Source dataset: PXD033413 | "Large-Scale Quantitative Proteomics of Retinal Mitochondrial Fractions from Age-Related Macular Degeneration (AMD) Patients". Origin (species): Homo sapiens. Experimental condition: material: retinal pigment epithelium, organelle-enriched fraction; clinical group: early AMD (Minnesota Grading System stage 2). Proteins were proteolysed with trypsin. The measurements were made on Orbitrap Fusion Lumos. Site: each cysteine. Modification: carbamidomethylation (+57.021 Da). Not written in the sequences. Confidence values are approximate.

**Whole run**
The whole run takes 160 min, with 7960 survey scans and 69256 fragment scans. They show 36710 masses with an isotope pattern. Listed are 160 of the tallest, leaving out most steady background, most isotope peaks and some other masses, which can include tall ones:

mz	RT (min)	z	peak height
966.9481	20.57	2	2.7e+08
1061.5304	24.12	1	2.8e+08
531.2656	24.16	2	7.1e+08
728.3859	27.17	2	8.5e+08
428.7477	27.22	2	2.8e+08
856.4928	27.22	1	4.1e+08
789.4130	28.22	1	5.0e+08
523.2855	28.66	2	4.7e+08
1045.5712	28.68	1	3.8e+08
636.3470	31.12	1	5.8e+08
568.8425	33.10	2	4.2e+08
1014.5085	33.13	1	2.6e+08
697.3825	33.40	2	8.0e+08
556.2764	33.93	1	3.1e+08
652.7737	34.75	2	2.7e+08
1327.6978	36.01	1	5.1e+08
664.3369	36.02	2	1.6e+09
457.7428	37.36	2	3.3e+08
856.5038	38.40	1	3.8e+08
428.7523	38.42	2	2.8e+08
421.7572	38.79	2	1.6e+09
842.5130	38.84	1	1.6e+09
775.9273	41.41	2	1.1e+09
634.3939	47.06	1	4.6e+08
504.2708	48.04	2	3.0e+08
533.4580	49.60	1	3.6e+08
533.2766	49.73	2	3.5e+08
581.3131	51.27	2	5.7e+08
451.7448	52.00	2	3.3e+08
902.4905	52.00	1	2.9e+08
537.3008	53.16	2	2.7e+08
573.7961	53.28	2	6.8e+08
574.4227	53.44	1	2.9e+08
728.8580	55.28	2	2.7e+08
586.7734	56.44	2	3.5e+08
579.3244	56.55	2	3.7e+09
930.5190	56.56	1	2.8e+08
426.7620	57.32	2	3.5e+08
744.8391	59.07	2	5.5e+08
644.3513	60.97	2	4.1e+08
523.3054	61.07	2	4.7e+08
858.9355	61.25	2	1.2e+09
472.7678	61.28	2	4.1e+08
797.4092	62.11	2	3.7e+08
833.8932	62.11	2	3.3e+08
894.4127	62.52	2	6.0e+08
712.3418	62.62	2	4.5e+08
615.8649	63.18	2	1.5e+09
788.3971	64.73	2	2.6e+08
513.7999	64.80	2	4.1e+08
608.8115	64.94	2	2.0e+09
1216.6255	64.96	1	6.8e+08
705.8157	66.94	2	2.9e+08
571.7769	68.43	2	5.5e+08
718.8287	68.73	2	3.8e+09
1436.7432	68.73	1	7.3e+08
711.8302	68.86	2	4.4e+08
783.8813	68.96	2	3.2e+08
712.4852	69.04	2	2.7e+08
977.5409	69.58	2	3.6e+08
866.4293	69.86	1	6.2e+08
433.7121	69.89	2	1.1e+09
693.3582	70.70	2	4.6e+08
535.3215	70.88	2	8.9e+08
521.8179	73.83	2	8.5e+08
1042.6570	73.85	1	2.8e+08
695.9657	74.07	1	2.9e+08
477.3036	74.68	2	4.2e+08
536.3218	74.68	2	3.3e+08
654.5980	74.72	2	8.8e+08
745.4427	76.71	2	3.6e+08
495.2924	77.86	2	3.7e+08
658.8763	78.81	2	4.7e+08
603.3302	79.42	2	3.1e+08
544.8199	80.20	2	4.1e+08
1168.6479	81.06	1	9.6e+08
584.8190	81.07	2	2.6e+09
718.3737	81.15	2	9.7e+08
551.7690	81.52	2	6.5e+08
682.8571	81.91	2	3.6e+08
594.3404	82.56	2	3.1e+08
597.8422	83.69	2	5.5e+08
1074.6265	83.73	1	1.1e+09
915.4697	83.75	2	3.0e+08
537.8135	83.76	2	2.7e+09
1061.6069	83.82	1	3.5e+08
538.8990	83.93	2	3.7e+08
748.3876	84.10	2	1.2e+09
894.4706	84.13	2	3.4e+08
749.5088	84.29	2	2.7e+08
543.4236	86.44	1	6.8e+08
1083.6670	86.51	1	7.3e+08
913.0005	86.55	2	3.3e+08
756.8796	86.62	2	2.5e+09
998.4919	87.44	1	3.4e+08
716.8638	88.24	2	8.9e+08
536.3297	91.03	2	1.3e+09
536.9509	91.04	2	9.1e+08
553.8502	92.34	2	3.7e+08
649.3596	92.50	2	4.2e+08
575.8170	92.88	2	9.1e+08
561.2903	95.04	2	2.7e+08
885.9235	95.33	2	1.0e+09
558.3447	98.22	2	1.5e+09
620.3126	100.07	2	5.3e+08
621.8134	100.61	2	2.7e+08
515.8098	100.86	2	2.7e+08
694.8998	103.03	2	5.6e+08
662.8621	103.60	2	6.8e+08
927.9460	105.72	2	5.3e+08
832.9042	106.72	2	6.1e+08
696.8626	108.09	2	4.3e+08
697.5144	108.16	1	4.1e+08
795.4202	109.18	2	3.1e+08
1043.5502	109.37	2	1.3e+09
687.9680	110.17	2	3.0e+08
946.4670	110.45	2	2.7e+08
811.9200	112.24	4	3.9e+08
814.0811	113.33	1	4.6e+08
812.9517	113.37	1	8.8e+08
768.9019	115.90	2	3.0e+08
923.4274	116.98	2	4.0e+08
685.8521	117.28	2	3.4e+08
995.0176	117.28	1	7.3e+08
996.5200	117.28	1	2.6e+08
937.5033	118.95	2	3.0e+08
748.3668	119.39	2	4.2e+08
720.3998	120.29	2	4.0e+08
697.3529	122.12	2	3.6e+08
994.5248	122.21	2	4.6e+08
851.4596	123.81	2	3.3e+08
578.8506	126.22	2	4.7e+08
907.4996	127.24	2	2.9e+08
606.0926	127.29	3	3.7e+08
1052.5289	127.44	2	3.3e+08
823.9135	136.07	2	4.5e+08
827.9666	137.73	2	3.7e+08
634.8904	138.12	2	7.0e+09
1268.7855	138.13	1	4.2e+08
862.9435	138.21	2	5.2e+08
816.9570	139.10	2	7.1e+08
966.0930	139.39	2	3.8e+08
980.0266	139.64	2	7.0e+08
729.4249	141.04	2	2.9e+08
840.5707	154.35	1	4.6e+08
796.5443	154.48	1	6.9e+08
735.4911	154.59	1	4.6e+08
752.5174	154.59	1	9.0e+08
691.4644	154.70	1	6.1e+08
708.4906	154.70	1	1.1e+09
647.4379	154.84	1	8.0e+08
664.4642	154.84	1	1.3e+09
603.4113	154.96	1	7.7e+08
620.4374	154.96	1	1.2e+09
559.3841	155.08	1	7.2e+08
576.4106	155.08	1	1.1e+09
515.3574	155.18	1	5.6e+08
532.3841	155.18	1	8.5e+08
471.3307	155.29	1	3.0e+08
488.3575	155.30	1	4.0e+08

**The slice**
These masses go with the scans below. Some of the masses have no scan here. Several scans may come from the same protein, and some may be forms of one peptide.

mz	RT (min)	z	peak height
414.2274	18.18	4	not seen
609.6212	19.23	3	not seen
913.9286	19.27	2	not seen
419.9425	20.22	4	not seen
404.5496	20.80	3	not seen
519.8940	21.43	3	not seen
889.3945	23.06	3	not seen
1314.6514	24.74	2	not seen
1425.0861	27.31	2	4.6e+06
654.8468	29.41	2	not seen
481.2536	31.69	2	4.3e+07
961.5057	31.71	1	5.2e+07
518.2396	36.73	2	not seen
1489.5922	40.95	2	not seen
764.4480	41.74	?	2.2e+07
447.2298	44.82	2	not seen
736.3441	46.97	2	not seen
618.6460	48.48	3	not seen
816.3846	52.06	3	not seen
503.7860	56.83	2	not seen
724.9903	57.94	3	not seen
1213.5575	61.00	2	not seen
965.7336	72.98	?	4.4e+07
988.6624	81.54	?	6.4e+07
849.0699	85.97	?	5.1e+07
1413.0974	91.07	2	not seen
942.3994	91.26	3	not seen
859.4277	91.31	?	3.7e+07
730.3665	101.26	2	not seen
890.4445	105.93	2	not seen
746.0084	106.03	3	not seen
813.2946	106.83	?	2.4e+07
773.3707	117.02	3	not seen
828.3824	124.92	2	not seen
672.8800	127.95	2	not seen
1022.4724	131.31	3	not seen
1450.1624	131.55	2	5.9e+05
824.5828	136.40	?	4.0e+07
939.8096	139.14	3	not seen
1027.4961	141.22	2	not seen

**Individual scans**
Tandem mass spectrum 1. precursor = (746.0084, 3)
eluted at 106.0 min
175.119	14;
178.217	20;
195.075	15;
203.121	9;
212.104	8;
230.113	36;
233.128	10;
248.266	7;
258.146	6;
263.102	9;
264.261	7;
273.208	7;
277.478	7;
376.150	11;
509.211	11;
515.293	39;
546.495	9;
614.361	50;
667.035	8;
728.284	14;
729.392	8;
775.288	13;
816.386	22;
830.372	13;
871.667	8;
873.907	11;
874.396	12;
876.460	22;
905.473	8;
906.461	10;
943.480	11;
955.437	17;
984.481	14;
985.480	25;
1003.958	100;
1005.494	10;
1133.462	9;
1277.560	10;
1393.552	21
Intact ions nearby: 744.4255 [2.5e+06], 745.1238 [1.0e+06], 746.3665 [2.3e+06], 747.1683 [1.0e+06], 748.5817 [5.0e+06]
Best candidate: TQPYDVYDQVEFDVPVGSR with a sodium ion in place of a proton (+21.982 Da); the site is not settled (good, 90%)
Source protein: NADH dehydrogenase [ubiquinone] iron-sulfur protein 2, mitochondrial (NDUFS2, O75306)
Fragment assignments:
ion	m/z
y1+	175.119
b2-H2O+	212.104
b2+	230.113
y5++	258.146
internal FD	263.102
internal PYD	376.150
y5+	515.293
y6+	614.361
y7+	729.392
internal PYDVYD(na)	775.288
y14++	816.386
y15++	873.907
y8+	876.460
y16++	955.437
y17++	1003.958
y9+	1005.494

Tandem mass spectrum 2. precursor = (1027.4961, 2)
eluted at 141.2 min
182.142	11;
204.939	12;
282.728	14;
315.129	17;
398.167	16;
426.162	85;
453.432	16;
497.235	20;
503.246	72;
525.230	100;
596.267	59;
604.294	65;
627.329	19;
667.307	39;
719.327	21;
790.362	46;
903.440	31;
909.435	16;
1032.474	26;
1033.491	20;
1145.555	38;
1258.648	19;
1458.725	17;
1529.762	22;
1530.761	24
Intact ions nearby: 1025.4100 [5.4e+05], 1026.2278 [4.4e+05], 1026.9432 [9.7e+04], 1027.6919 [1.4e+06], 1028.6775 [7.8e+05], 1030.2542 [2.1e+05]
Best candidate: YFNVHELEALLQEM(ox)SSK (good, 85%)
Source protein: Transport and Golgi organization protein 1 homolog (MIA3, Q5JRA6)
Fragment assignments:
ion	m/z
y9-NH3++	503.246
b6+	790.362
b7+	903.440
b8+	1032.474
y13+	1530.761

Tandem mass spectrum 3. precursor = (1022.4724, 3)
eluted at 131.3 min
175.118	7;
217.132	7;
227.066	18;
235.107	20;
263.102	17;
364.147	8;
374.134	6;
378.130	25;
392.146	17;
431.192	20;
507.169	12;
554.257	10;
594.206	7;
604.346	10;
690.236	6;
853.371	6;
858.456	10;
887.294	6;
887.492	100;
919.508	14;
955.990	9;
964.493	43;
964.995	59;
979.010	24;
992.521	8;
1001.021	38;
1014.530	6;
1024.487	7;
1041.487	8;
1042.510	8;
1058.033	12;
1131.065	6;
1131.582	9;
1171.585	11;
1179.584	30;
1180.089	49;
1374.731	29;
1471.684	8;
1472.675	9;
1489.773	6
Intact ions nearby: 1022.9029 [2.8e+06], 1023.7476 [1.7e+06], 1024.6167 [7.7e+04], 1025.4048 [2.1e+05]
Best candidate: (ac)-SDFDSNPFADPDLNNPFKDPSVTQVTR (good, 90%)
Source protein: Secretory carrier-associated membrane protein 1 (SCAMP1, O15126)
Fragment assignments:
ion	m/z
y1+	175.118
b2-H2O+	227.066
internal DF-CO	235.107
internal DF	263.102
a3+	364.147
b3-H2O+	374.134
internal DFD	378.130
b3+	392.146
internal PFAD	431.192
b4+	507.169
internal PDLNN	554.257
b5+	594.206
y5+	604.346
b6-H2O+	690.236
y15++	858.456
y8+	887.492
y17-NH3++	955.990
y17++	964.493
y17++ M+1	964.995
y20++	1131.065
y21++	1179.584
y21++ M+1	1180.089
y12+	1374.731

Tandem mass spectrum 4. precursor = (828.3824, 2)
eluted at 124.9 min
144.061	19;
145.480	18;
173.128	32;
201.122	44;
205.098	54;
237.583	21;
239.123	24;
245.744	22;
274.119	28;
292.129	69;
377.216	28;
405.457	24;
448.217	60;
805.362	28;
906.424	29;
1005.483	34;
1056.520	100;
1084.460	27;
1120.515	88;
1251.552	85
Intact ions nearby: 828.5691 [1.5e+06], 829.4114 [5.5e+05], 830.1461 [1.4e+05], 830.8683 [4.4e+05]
Best candidate: FGSLMDVTEEVWDK (tentative, 50%) / FGSIMDVTEEVWDK (tentative, 50%)
The I/L forms fit the peaks equally well.
Source protein: Dehydrogenase/reductase SDR family member 4 (DHRS4, Q9BTZ2) (or a close relative)
Fragment assignments, assuming the first:
ion	m/z
internal SL-CO	173.128
internal SL	201.122
b2+	205.098
b3-H2O+	274.119
b3+	292.129
y3+	448.217
y6+	805.362
y7+	906.424
y8+	1005.483
y9+	1120.515
y10+	1251.552

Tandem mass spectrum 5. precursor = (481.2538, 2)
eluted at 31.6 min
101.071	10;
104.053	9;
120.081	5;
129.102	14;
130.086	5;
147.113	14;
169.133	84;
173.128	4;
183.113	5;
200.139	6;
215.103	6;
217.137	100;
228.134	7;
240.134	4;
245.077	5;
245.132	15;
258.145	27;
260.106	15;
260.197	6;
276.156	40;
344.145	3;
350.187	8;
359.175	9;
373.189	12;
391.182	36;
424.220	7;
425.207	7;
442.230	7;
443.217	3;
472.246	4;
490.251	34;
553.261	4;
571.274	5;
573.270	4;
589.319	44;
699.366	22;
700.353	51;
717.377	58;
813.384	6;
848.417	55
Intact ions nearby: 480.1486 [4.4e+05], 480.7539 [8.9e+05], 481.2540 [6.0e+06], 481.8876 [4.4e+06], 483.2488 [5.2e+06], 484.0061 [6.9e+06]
Best candidate: IMQVVDEK (firm, 99%)
Source protein: Acid ceramidase (ASAH1, Q13510)
Fragment assignments:
ion	m/z
Imm-Q	101.071
Imm-M	104.053
y1-H2O+	129.102
y1-NH3+	130.086
y1+	147.113
internal QV-CO	200.139
internal VD	215.103
a2+	217.137
internal QV	228.134
internal DE	245.077
b2+	245.132
y2-H2O+	258.145
internal MQ	260.106
y2+	276.156
internal VDE	344.145
y6-H2O++	350.187
internal MQV	359.175
b3+	373.189
y3+	391.182
internal QVVD	442.230
precursor-H2O++	472.246
y4+	490.251
y5+	589.319
y6-H2O+	699.366
y6-NH3+	700.353
y6+	717.377
y7+	848.417

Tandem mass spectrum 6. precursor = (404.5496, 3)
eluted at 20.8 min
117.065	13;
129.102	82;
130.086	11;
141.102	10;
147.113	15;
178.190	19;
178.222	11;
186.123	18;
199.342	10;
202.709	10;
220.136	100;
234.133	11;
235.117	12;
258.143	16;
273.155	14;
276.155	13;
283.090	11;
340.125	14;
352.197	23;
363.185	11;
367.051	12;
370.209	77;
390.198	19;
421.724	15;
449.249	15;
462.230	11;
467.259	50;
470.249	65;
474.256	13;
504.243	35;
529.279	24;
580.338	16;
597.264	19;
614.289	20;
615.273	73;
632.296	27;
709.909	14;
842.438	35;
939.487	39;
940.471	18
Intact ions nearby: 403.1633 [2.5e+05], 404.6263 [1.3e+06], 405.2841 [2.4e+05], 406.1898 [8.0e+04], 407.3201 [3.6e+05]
Best candidate: SGKPPLQNNEK (firm, 99%)
Source protein: ATP-binding cassette sub-family D member 3 (ABCD3, P28288)
Fragment assignments:
ion	m/z
a2+	117.065
y1-H2O+	129.102
y1-NH3+	130.086
y1+	147.113
internal GK	186.123
b5++	234.133
y2-H2O+	258.143
b3+	273.155
y2+	276.155
b4-H2O+	352.197
b4+	370.209
y3+	390.198
y7++	421.724
b5-H2O+	449.249
b5+	467.259
y8++	470.249
y4+	504.243
b6+	580.338
y5-H2O+	614.289
y5-NH3+	615.273
y5+	632.296
y7+	842.438
y8+	939.487

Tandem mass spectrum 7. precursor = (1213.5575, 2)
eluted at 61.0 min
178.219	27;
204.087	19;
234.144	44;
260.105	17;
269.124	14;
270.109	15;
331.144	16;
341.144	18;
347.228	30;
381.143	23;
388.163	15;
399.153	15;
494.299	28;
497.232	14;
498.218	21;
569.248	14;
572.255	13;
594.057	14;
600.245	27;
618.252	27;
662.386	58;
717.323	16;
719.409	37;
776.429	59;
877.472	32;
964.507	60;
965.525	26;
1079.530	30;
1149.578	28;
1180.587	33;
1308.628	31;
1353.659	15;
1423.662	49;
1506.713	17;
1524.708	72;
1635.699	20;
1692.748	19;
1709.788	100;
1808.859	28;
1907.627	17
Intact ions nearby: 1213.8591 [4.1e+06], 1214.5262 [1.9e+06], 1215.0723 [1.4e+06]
Best candidate: AMQGTEVGQTDQTDSTGGPAFLSK (firm, 99%)
Source protein: Transport and Golgi organization protein 1 homolog (MIA3, Q5JRA6)
Fragment assignments:
ion	m/z
y2+	234.144
internal MQ	260.105
b3+	331.144
y3+	347.228
b4+	388.163
y4+	494.299
b6-H2O+	600.245
b6+	618.252
y6+	662.386
b7+	717.323
y7+	719.409
y8+	776.429
y9+	877.472
y10+	964.507
y11+	1079.530
y12+	1180.587
y13+	1308.628
y14+	1423.662
y15-H2O+	1506.713
y15+	1524.708
y17-NH3+	1692.748
y17+	1709.788
y18+	1808.859

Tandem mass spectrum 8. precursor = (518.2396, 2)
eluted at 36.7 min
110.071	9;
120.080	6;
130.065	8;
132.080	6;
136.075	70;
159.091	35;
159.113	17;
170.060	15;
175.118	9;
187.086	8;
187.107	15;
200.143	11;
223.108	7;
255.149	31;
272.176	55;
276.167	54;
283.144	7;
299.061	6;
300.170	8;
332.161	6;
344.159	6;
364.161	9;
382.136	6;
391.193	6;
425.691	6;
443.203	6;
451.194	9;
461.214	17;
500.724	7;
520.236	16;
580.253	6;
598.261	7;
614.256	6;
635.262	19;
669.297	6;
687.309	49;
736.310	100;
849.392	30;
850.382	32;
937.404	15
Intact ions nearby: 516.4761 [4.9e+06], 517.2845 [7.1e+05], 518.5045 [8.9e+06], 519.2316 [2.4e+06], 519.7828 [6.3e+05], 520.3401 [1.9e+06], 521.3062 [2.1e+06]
Best candidate: WLTDEDTR (firm, 99%)
Source protein: Protein OS-9 (OS9, Q13438)
Fragment assignments:
ion	m/z
Imm-W	159.091
y1+	175.118
a2+	272.176
y2+	276.167
b2+	300.170
y3+	391.193
y4+	520.236
y5+	635.262
y6+	736.310
y7+	849.392

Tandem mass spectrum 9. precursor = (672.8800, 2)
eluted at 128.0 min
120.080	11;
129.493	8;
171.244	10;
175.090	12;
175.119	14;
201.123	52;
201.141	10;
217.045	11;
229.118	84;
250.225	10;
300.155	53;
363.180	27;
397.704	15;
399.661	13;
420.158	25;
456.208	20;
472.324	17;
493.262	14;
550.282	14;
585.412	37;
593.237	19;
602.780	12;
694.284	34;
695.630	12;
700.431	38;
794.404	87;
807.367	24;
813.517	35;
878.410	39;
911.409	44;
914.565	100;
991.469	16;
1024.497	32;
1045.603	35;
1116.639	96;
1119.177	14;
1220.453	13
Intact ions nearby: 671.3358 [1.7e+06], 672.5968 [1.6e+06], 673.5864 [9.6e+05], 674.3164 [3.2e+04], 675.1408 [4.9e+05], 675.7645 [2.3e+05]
Best candidate: VEAMTLDLALLR (firm, 99%)
Source protein: WW domain-containing oxidoreductase (WWOX, Q9NZC7)
Fragment assignments:
ion	m/z
y1+	175.119
a2+	201.123
b2+	229.118
b3+	300.155
y4+	472.324
y5+	585.412
y6+	700.431
y7+	813.517
y8+	914.565
y9+	1045.603
y10+	1116.639
Probably co-isolated: VAHM(ox)MPDILLALTDDMGR, charge 3, m/z 672.33; its peaks: y3+ 363.180, y5+ 593.237, y6+ 694.284, y7+ 807.367, b8+ 911.409, b9+ 1024.497

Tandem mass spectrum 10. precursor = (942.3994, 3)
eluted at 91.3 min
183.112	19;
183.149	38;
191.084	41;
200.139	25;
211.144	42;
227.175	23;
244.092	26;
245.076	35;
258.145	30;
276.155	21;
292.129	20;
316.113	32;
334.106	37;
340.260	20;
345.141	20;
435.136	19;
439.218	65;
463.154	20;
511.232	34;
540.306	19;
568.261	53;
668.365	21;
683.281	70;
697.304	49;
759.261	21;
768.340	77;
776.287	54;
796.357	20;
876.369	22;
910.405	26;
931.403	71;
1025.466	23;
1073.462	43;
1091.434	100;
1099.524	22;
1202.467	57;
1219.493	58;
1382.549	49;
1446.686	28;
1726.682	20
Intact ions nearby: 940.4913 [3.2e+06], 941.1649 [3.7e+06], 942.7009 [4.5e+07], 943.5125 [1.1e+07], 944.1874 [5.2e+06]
Best candidate: SMDEANQPLLTDQYQCYAEEYEK (firm, 99%)
Source protein: 5,6-dihydroxyindole-2-carboxylic acid oxidase (TYRP1, P17643)
Fragment assignments:
ion	m/z
internal PL-CO	183.149
a2+	191.084
internal PL	211.144
internal LL	227.175
internal DQ	244.092
internal DE	245.076
y2-H2O+	258.145
y2+	276.155
internal QY	292.129
internal DEA	316.113
b3+	334.106
internal TDQ	345.141
y3+	439.218
b4+	463.154
internal PLLTD	540.306
y4+	568.261
internal PLLTDQ	668.365
y5+	697.304
b7-NH3+	759.261
y6+	768.340
b7+	776.287
y7+	931.403
y16++	1025.466
y8+	1091.434
y9-NH3+	1202.467
y9+	1219.493
y10+	1382.549
y13+	1726.682

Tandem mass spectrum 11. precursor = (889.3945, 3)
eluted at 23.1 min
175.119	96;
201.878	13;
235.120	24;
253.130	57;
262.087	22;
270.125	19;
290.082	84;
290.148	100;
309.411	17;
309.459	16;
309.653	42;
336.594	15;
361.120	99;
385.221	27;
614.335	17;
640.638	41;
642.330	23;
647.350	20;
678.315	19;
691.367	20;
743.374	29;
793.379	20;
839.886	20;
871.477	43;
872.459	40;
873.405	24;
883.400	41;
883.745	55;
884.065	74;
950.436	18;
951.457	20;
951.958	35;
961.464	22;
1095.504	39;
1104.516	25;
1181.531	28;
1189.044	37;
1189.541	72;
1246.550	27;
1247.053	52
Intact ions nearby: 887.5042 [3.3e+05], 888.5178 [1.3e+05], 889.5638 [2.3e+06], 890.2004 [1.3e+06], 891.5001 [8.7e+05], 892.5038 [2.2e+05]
Best candidate: CEAVTADSRPHSPQYPHDGRDDR (good, 90%)
Source protein: 5,6-dihydroxyindole-2-carboxylic acid oxidase (TYRP1, P17643)
Fragment assignments:
ion	m/z
y1+	175.119
internal PH	235.120
a2+	262.087
b2+	290.082
y2+	290.148
y5++	309.653
b3+	361.120
y11++	678.315
precursor-H2O+++	883.400
y16-H2O++	951.457
y16-H2O++ M+1	951.958
y19-NH3++	1095.504
b21++	1189.044
b21++ M+1	1189.541
b22++	1246.550
b22++ M+1	1247.053

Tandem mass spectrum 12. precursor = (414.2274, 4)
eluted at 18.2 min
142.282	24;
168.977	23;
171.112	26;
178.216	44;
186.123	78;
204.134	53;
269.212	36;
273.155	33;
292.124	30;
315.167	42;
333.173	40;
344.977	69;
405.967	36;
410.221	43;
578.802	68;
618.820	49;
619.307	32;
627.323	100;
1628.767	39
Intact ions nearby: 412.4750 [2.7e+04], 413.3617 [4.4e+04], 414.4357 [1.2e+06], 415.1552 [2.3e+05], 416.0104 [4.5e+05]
Best candidate: KSGKPPLQNNEKEGK (good, 90%)
Source protein: ATP-binding cassette sub-family D member 3 (ABCD3, P28288)
Fragment assignments:
ion	m/z
y2-H2O+	186.123
y2+	204.134
b3+	273.155
y3-H2O+	315.167
y3+	333.173
y10++	578.802
y11-NH3++	618.820
y11++	627.323

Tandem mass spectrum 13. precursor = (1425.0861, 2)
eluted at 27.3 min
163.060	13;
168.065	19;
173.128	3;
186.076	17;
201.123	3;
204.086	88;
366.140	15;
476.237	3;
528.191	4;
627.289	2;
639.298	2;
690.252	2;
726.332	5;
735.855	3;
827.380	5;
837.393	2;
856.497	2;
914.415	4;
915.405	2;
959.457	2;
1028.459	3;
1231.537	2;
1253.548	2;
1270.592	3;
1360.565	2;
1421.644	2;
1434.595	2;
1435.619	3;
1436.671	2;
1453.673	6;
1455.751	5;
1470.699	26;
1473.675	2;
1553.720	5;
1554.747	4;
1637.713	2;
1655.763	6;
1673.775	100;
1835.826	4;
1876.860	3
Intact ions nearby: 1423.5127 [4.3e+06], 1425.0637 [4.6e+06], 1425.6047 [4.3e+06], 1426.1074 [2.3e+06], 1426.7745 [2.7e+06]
Best candidate: TVLEN(HexNAc2Hex6)STSYEEAK (good, 90%)
Source protein: Acid ceramidase (ASAH1, Q13510)
Fragment assignments:
ion	m/z
ox HexNAc-2H2O	168.065
a2+	173.128
ox HexNAc-H2O	186.076
b2+	201.123
ox HexNAc	204.086
ox HexHexNAc	366.140
y4+	476.237
ox Hex2HexNAc	528.191
b6-NH3+	627.289
y5+	639.298
y6+	726.332
Y0++	735.855
y7+	827.380
Y1++	837.393
y8+	914.415
y9+	1028.459
b11+	1253.548
y11+	1270.592
Y0+	1470.699
Y1+	1673.775
Y2+	1876.860

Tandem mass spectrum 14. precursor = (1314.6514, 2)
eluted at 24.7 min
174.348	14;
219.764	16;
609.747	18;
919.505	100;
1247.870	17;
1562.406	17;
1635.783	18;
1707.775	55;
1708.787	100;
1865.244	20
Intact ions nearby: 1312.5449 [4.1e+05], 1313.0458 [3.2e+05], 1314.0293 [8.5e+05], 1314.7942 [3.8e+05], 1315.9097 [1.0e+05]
Best candidate: not identified

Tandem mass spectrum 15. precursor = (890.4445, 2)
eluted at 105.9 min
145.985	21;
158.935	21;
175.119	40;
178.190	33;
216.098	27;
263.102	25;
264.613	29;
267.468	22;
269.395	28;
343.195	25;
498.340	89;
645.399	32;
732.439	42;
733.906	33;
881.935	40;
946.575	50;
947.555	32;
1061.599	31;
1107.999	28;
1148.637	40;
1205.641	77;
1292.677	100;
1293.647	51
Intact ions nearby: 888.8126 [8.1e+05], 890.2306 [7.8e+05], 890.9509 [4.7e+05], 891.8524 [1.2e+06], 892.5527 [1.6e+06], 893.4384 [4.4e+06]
Best candidate: QGSNTSGSDTLSFPLLR (firm, 99%)
Source protein: Ankyrin repeat and IBR domain-containing protein 1 (ANKIB1, Q9P2G1)
Fragment assignments:
ion	m/z
y1+	175.119
internal NT	216.098
y4+	498.340
y5+	645.399
y6+	732.439
precursor-NH3++	881.935
y8+	946.575
y9+	1061.599
y10+	1148.637
y11+	1205.641
y12+	1292.677

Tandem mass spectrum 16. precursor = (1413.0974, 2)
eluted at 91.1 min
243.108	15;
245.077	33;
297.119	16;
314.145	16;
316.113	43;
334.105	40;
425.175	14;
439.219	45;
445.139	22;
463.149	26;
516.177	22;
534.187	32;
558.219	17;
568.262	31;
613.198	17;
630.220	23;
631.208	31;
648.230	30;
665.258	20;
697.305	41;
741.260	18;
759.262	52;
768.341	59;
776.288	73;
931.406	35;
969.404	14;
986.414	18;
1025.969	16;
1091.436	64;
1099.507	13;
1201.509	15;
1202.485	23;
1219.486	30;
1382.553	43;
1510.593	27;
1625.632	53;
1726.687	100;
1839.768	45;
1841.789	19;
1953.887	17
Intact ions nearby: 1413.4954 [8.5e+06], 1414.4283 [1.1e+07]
Same neutral mass as scan 10, at another charge and at about the same time. The peaks in common include scan 10's y4+, y5+, y6+, y7+, y8+, y9+, y10+ and y13+.
Best candidate: SMDEANQPLLTDQYQCYAEEYEK (firm, 99%)
Source protein: 5,6-dihydroxyindole-2-carboxylic acid oxidase (TYRP1, P17643)
Fragment assignments:
ion	m/z
internal NQ	243.108
internal DE	245.077
internal ANQ	314.145
internal DEA	316.113
b3+	334.105
y3+	439.219
b4-H2O+	445.139
b4+	463.149
b5-H2O+	516.177
b5+	534.187
y4+	568.262
b6-H2O+	630.220
b6-NH3+	631.208
b6+	648.230
y5+	697.305
b7-NH3+	759.262
y6+	768.341
b7+	776.288
y7+	931.406
b9-NH3+	969.404
b9+	986.414
y8+	1091.436
b10+	1099.507
y9+	1219.486
y10+	1382.553
y12+	1625.632
y13+	1726.687
y14+	1839.768

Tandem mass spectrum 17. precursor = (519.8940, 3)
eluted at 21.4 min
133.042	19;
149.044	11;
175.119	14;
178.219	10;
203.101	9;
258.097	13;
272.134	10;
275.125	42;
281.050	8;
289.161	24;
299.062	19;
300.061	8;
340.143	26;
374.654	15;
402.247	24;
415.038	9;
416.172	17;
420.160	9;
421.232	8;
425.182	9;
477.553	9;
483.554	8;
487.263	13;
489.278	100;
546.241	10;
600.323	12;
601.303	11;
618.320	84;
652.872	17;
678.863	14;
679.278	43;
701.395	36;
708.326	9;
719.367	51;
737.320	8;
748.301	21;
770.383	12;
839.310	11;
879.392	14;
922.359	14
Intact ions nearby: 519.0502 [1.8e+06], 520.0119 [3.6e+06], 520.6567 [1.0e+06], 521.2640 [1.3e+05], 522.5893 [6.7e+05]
Best candidate: HHTTSDCTESLNR (firm, 99%)
Source protein: Visual pigment-like receptor peropsin (RRH, O14718)
Fragment assignments:
ion	m/z
Imm-C(cam)	133.042
y1+	175.119
internal TT	203.101
y2-NH3+	272.134
b2+	275.125
y2+	289.161
b6++	340.143
y3+	402.247
b7++	420.160
y4+	489.278
b5-H2O+	546.241
y5+	618.320
b6+	679.278
y6+	719.367
b7+	839.310
y7+	879.392

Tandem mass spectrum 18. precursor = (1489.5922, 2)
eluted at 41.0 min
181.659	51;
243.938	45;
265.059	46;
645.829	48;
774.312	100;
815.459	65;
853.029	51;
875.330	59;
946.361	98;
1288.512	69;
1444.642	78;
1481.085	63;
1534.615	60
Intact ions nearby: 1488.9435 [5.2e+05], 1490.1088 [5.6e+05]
Best candidate: TENAVCGCSPGHFCIVQDGDHCAACR (tentative, 60%)
Source protein: Tumor necrosis factor receptor superfamily member 14 (TNFRSF14, Q92956), if the peptide is right
Fragment assignments:
ion	m/z
y6+	774.312
y8+	946.361
y11+	1288.512
precursor-NH3++	1481.085

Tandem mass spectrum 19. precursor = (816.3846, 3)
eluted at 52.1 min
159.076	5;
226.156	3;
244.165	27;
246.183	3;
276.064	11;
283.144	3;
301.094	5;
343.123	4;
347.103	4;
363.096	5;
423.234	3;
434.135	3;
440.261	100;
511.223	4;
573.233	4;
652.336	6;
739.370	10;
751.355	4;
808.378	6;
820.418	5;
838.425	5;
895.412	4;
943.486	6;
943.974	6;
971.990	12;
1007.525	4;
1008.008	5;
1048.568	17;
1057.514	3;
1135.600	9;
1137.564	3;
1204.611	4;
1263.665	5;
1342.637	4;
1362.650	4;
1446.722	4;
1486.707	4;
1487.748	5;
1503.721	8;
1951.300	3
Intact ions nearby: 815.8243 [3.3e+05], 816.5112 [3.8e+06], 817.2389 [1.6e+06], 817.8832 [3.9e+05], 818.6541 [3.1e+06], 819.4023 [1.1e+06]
Best candidate: ASCDAGPMVASHQSPLVSPDPPAR (firm, 99%)
Source protein: Plexin-B1 (PLXNB1, O43157)
Fragment assignments:
ion	m/z
b2+	159.076
internal CD	276.064
b3-H2O+	301.094
internal CDA	347.103
internal SCD	363.096
y4-NH3+	423.234
b4+	434.135
y4+	440.261
y6+	652.336
y7+	739.370
y8-H2O+	820.418
y8+	838.425
y18++	943.486
y19++	971.990
y20++	1007.525
y10+	1048.568
y11+	1135.600
y12+	1263.665
y14+	1487.748

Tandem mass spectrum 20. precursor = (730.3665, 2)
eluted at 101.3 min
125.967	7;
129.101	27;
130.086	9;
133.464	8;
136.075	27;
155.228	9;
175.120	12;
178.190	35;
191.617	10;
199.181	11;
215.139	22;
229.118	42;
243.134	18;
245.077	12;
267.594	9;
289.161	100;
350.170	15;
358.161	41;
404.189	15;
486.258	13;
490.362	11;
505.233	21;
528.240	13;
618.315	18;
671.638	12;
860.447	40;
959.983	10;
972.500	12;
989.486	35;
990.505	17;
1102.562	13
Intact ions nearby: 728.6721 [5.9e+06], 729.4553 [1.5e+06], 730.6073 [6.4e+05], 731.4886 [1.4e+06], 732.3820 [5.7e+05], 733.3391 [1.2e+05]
Best candidate: LDELEELLTN(deam)NR (good, 95%)
Source protein: NADH dehydrogenase [ubiquinone] iron-sulfur protein 2, mitochondrial (NDUFS2, O75306)
Fragment assignments:
ion	m/z
y1+	175.120
internal LT	215.139
b2+	229.118
internal EL	243.134
internal DE	245.077
y2+	289.161
b3+	358.161
y3+	404.189
y4+	505.233
y5+	618.315
y7+	860.447
y8+	989.486
y9+	1102.562

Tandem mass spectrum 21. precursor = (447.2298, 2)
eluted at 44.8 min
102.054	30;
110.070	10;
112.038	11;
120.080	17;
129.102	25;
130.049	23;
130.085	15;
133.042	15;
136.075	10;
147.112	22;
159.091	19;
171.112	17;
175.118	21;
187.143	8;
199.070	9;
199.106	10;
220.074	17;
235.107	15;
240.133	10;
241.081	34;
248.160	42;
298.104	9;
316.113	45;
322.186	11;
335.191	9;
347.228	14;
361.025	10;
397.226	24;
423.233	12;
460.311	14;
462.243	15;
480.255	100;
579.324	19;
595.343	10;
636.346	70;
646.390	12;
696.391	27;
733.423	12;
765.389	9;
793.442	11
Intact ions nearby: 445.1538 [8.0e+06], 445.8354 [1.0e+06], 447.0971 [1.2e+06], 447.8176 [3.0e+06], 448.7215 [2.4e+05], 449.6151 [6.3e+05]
Best candidate: CSWLVTK (firm, 99%)
Source protein: Tumor necrosis factor receptor superfamily member 14 (TNFRSF14, Q92956)
Fragment assignments:
ion	m/z
y1-H2O+	129.102
y1-NH3+	130.085
a1+	133.042
y1+	147.112
Imm-W	159.091
a2+	220.074
y2+	248.160
y3+	347.228
y4+	460.311
y5+	646.390
y6+	733.423

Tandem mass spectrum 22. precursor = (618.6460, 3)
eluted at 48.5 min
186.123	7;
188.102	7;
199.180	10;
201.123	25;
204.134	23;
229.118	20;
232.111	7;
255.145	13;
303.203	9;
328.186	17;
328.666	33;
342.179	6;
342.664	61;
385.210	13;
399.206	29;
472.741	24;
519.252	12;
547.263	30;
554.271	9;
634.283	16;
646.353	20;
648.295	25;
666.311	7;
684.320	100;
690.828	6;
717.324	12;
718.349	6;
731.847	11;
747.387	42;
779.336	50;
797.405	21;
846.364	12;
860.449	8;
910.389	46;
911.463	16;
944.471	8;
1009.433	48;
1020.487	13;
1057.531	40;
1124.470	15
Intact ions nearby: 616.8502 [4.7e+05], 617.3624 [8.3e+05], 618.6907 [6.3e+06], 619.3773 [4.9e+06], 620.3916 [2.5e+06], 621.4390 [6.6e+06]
Best candidate: QRFDHIFYTGNTAVGK (firm, 99%)
Source protein: Aldehyde dehydrogenase family 3 member A2 (ALDH3A2, P51648)
Fragment assignments:
ion	m/z
y2-H2O+	186.123
y2+	204.134
y3+	303.203
b5++	342.664
b6++	399.206
b7++	472.741
b4+	547.263
b8++	554.271
y7+	646.353
b5-H2O+	666.311
b5+	684.320
b12-H2O++	731.847
b6+	797.405
b7+	944.471
y10+	1057.531

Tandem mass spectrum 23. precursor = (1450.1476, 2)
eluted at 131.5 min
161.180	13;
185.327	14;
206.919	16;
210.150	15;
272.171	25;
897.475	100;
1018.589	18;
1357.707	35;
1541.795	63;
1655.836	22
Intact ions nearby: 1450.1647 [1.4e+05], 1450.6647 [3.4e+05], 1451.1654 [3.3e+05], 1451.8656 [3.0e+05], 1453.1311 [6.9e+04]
Best candidate: ECTMDLSEFMNPSPYTVPQEASLPR (tentative, 60%)
Source protein: H(+)/Cl(-) exchange transporter 7 (CLCN7, P51798), if the peptide is right
Fragment assignments:
ion	m/z
y2+	272.171
y8+	897.475
y12+	1357.707
y14+	1541.795
y15+	1655.836

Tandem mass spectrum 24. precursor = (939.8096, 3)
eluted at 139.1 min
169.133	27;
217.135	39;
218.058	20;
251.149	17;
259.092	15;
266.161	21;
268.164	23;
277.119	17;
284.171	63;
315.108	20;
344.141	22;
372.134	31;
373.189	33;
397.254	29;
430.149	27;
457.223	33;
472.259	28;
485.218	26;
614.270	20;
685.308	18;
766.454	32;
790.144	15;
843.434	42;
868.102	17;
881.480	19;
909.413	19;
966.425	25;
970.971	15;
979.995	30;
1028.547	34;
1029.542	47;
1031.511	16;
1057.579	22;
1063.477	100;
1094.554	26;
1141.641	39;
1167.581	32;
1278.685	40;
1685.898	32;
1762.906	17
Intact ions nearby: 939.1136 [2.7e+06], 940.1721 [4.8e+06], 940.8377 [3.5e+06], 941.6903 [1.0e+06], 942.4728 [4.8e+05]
Best candidate: IMQVVDEKLPGLLGNFPGPFEEEMK (tentative, 60%)
Source protein: Acid ceramidase (ASAH1, Q13510), if the peptide is right
Fragment assignments:
ion	m/z
a2+	217.135
internal LPG	268.164
b3+	373.189
b4+	472.259
y8+	966.425
y9+	1063.477
Probably co-isolated: CGPGLFEVGSEPFYHLFDGQALLHK, charge 3, m/z 940.12; its peaks: b2+ 218.058, y2+ 284.171, b4+ 372.134, y3+ 397.254, b5+ 485.218, y7+ 766.454, y8+ 881.480, y9+ 1028.547, y10+ 1141.641

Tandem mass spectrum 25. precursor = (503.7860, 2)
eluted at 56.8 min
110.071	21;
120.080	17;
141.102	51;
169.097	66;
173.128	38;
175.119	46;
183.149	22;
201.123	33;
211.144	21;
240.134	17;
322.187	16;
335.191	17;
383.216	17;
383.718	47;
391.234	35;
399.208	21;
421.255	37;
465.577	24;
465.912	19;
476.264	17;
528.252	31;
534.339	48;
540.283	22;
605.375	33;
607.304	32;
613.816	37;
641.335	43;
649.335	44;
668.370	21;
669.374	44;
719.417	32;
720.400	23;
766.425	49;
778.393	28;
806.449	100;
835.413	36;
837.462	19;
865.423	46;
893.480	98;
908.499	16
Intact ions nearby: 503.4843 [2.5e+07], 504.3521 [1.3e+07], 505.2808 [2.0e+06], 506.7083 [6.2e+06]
Best candidate: LSSNALVFR (firm, 99%)
Source protein: Ufm1-specific protease 2 (UFSP2, Q9NUQ7)
Fragment assignments:
ion	m/z
Imm-F	120.080
a2+	173.128
y1+	175.119
b2+	201.123
y2+	322.187
y3+	421.255
y4+	534.339
y5+	605.375
y6+	719.417
y7+	806.449
y8+	893.480
Probably co-isolated: LPAFTLSHLESHR, charge 3, m/z 503.27; its peaks: b2+ 211.144, y3+ 399.208, y4+ 528.252, y5+ 641.335, y6+ 778.393, y7+ 865.423

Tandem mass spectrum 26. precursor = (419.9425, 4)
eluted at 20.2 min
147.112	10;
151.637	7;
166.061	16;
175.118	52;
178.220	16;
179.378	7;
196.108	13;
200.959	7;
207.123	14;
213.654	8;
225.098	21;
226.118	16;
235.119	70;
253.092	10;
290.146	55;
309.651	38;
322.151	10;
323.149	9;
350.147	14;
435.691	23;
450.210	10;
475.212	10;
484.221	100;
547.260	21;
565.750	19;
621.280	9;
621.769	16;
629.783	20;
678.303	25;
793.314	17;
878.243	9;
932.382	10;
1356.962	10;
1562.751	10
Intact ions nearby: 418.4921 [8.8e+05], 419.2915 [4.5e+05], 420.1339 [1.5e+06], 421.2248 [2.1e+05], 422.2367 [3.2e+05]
Compared with scan 11, this peptide measures about 989.42 Da lighter. Shared peaks include that scan's y1+, y2+, y5++ and y11++.
Best candidate: PHSPQYPHDGRDDR (firm, 99%)
Source protein: 5,6-dihydroxyindole-2-carboxylic acid oxidase (TYRP1, P17643)
Fragment assignments:
ion	m/z
y1+	175.118
a2+	207.123
internal HS	225.098
internal PQ	226.118
b2+	235.119
internal HD	253.092
y2+	290.146
y5++	309.651
b3+	322.151
y8+++	323.149
internal PHD	350.147
y7++	435.691
internal HSPQ	450.210
y8-H2O++	475.212
y8++	484.221
b5+	547.260
y9++	565.750
y10++	629.783
y11++	678.303

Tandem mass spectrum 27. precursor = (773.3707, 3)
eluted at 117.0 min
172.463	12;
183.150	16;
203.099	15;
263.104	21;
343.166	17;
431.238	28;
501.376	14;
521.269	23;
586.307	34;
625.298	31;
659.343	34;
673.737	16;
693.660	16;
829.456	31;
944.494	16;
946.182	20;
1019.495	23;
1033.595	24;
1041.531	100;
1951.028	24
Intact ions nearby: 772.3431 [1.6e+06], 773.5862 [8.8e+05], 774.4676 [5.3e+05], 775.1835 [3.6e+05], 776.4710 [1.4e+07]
Best candidate: RGGSDTNLN(deam)FDVPDGILDFHK (tentative, 45%) / RGGSDTN(deam)LNFDVPDGILDFHK (tentative, 45%)
Source protein: Transmembrane and coiled-coil domain protein 3 (TMCC3, Q9ULS5)
Fragment assignments, assuming the first:
ion	m/z
internal N(deam)F	263.104
y3+	431.238
y9++	521.269
y5+	659.343
y7+	829.456
y8+	944.494
y9+	1041.531

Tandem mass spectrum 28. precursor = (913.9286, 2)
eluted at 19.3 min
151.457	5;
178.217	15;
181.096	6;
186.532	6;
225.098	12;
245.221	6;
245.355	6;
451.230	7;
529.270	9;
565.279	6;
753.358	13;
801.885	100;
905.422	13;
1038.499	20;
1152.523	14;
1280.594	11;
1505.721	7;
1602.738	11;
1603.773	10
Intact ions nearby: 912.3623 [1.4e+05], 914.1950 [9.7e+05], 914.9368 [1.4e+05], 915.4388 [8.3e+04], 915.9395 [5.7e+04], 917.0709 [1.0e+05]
Best candidate: HSPPQQNPSSTHGPAER (good, 90%)
Source protein: Sphingomyelin phosphodiesterase 2 (SMPD2, O60906)
Fragment assignments:
ion	m/z
b2+	225.098
internal PPQQ	451.230
y5+	529.270
y14++	753.358
y15++	801.885
precursor-NH3++	905.422
y10+	1038.499
y11+	1152.523
y12+	1280.594
y14+	1505.721
y15+	1602.738

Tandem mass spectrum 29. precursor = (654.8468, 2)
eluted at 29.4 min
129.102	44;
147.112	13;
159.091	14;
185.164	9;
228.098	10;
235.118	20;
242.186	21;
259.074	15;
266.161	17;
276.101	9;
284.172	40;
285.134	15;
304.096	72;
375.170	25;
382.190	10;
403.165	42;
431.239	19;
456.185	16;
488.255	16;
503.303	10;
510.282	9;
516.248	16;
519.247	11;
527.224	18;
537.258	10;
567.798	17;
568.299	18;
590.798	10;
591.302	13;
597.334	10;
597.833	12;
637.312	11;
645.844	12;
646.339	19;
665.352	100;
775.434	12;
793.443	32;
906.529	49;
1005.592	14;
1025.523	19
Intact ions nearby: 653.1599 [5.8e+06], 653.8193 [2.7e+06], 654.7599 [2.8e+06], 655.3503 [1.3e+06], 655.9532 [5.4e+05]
Best candidate: N(deam)GMVLKPHFHK (firm, 99%)
Source protein: Large ribosomal subunit protein eL13 (RPL13, P26373)
Fragment assignments:
ion	m/z
y1-H2O+	129.102
y1+	147.112
internal PH	235.118
internal LK	242.186
y2-H2O+	266.161
a3+	276.101
y2+	284.172
internal HF	285.134
b3+	304.096
a4+	375.170
b4+	403.165
y3+	431.239
a5+	488.255
y8++	503.303
internal KPHF	510.282
b5+	516.248
internal PHFH	519.247
y4+	568.299
y10++	597.334
y10++ M+1	597.833
precursor-H2O++	645.844
precursor-NH3++	646.339
y5+	665.352
y6+	793.443
y7+	906.529
y8+	1005.592
b9+	1025.523

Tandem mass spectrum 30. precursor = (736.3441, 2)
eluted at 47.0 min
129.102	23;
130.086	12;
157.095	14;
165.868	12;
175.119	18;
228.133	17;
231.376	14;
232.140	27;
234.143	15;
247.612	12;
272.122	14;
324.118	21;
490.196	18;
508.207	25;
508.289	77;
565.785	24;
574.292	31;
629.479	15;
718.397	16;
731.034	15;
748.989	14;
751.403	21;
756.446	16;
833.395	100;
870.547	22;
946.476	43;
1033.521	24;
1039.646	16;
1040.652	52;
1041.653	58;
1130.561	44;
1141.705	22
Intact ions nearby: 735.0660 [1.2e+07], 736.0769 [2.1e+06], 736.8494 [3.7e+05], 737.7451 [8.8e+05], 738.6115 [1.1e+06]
Best candidate: EPDPSICVVQDGR (firm, 99%)
Source protein: Patatin-like phospholipase domain-containing protein 7 (PNPLA7, Q6ZV29)
Fragment assignments:
ion	m/z
y1+	175.119
internal VQ	228.133
y2+	232.140
b3-H2O+	324.118
b5-H2O+	508.207
y10++	565.785
y5+	574.292
y7+	833.395
y8+	946.476
y9+	1033.521
y10+	1130.561

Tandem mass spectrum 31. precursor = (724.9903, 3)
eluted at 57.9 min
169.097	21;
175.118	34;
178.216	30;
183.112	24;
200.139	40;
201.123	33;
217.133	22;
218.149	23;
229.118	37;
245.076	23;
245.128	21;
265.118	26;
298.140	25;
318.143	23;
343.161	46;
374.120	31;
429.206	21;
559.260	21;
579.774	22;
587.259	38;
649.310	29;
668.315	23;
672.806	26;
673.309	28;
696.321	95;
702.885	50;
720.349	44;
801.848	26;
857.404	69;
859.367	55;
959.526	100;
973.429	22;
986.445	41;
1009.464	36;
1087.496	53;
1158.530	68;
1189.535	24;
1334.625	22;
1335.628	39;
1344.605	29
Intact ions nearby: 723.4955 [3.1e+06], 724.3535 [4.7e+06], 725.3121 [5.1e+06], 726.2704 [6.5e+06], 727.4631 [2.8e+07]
Best candidate: LDNLDEEWATEHACQVSR (firm, 99%)
Source protein: Protein odr-4 homolog (ODR4, Q5SWX8)
Fragment assignments:
ion	m/z
y1+	175.118
a2+	201.123
b2+	229.118
internal DE	245.076
y2-NH3+	245.128
b3+	343.161
internal DEE	374.120
y7++	429.206
y10++	579.774
y5+	649.310
y11++	672.806
y11++ M+1	673.309
y6+	720.349
y13++	801.848
y7+	857.404
y14++	859.367
y8+	986.445
y9+	1087.496
y10+	1158.530
y11+	1344.605

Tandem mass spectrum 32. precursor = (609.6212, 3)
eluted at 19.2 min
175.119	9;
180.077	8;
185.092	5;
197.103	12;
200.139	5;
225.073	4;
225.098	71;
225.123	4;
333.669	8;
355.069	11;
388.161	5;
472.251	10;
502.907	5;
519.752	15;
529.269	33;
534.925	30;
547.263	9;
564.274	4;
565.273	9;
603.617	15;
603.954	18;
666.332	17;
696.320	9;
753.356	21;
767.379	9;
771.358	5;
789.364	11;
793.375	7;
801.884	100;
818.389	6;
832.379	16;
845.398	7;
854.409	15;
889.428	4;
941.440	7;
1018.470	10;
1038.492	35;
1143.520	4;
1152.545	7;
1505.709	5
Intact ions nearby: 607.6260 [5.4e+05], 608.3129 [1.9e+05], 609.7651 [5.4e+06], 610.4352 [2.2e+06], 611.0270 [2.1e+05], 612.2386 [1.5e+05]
Same neutral mass as scan 28, in a different charge state and at about the same time. The peaks in common include scan 28's b2+, y5+, y10+, y11+, y14+, y14++ and y15++.
Best candidate: HSPPQQNPSSTHGPAER (firm, 99%)
Source protein: Sphingomyelin phosphodiesterase 2 (SMPD2, O60906)
Fragment assignments:
ion	m/z
y1+	175.119
internal SP	185.092
a2+	197.103
b2+	225.098
y6++	333.669
y4+	472.251
y10++	519.752
y5+	529.269
y15+++	534.925
b5+	547.263
internal PPQQN	565.273
precursor-H2O+++	603.617
precursor-H2O+++ M+1	603.954
y6+	666.332
y13-NH3++	696.320
y14++	753.356
y7+	767.379
b7-H2O+	771.358
b7+	789.364
y15-NH3++	793.375
y15++	801.884
y16++	845.398
y8+	854.409
y9+	941.440
y10+	1038.492
b11-H2O+	1143.520
y11+	1152.545
y14+	1505.709

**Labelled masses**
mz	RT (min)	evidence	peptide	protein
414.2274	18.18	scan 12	KSGKPPLQNNEKEGK	ABCD3
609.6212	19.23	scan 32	HSPPQQNPSSTHGPAER	SMPD2
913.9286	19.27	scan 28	HSPPQQNPSSTHGPAER	SMPD2
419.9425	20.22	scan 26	PHSPQYPHDGRDDR	TYRP1
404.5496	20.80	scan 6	SGKPPLQNNEK	ABCD3
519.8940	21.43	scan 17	HHTTSDCTESLNR	RRH
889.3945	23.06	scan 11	CEAVTADSRPHSPQYPHDGRDDR	TYRP1
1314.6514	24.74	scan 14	no label	-
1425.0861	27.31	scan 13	TVLEN(HexNAc2Hex6)STSYEEAK	ASAH1
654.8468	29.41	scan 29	N(deam)GMVLKPHFHK	RPL13
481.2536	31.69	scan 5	IMQVVDEK	ASAH1
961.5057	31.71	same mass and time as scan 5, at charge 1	IMQVVDEK	ASAH1
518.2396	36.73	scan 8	WLTDEDTR	OS9
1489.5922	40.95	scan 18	TENAVCGCSPGHFCIVQDGDHCAACR (uncertain)	TNFRSF14, if the peptide is right
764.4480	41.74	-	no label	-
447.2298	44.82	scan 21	CSWLVTK	TNFRSF14
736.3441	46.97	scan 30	EPDPSICVVQDGR	PNPLA7
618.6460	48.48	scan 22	QRFDHIFYTGNTAVGK	ALDH3A2
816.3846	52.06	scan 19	ASCDAGPMVASHQSPLVSPDPPAR	PLXNB1
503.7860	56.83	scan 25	LSSNALVFR	UFSP2
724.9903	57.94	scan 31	LDNLDEEWATEHACQVSR	ODR4
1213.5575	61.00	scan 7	AMQGTEVGQTDQTDSTGGPAFLSK	MIA3
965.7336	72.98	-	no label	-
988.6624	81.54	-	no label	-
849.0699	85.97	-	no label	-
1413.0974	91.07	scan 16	SMDEANQPLLTDQYQCYAEEYEK	TYRP1
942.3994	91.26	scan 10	SMDEANQPLLTDQYQCYAEEYEK	TYRP1
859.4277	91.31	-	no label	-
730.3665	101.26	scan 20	LDELEELLTN(deam)NR	NDUFS2
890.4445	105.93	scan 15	QGSNTSGSDTLSFPLLR	ANKIB1
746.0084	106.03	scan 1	TQPYDVYDQVEFDVPVGSR plus a sodium ion in place of a proton (+21.982 Da), site not determined	NDUFS2
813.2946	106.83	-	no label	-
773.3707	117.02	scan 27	RGGSDTNLN(deam)FDVPDGILDFHK (uncertain)	TMCC3
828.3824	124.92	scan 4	FGSLMDVTEEVWDK (I or L uncertain)	DHRS4 (or a close relative)
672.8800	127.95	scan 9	VEAMTLDLALLR	WWOX
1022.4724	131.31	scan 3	(ac)-SDFDSNPFADPDLNNPFKDPSVTQVTR	SCAMP1
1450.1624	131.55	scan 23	ECTMDLSEFMNPSPYTVPQEASLPR (uncertain)	CLCN7, if the peptide is right
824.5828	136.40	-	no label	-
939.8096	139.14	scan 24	IMQVVDEKLPGLLGNFPGPFEEEMK (uncertain)	ASAH1, if the peptide is right
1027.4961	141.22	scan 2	YFNVHELEALLQEM(ox)SSK	MIA3

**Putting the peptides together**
- Scans 1 and 20: 2 peptides of NADH dehydrogenase [ubiquinone] iron-sulfur protein 2, mitochondrial (NDUFS2, O75306). These scans cover residues 255-266 and 305-323 of its 463 residues.
- Scans 2 and 7: 2 peptides of Transport and Golgi organization protein 1 homolog (MIA3, Q5JRA6). These scans cover residues 696-719 and 942-958 of its 1907 residues.
- Scans 5 and 13: 2 peptides of Acid ceramidase (ASAH1, Q13510). These scans cover residues 93-100 and 255-267 of its 395 residues. Scan 24 may belong here too.
- Scans 6 and 12: 2 peptides of ATP-binding cassette sub-family D member 3 (ABCD3, P28288). These scans cover residues 39-53 of its 659 residues.
- Scans 10, 11, 16 and 26: 3 peptides of 5,6-dihydroxyindole-2-carboxylic acid oxidase (TYRP1, P17643). These scans cover residues 65-87 and 506-528 of its 537 residues.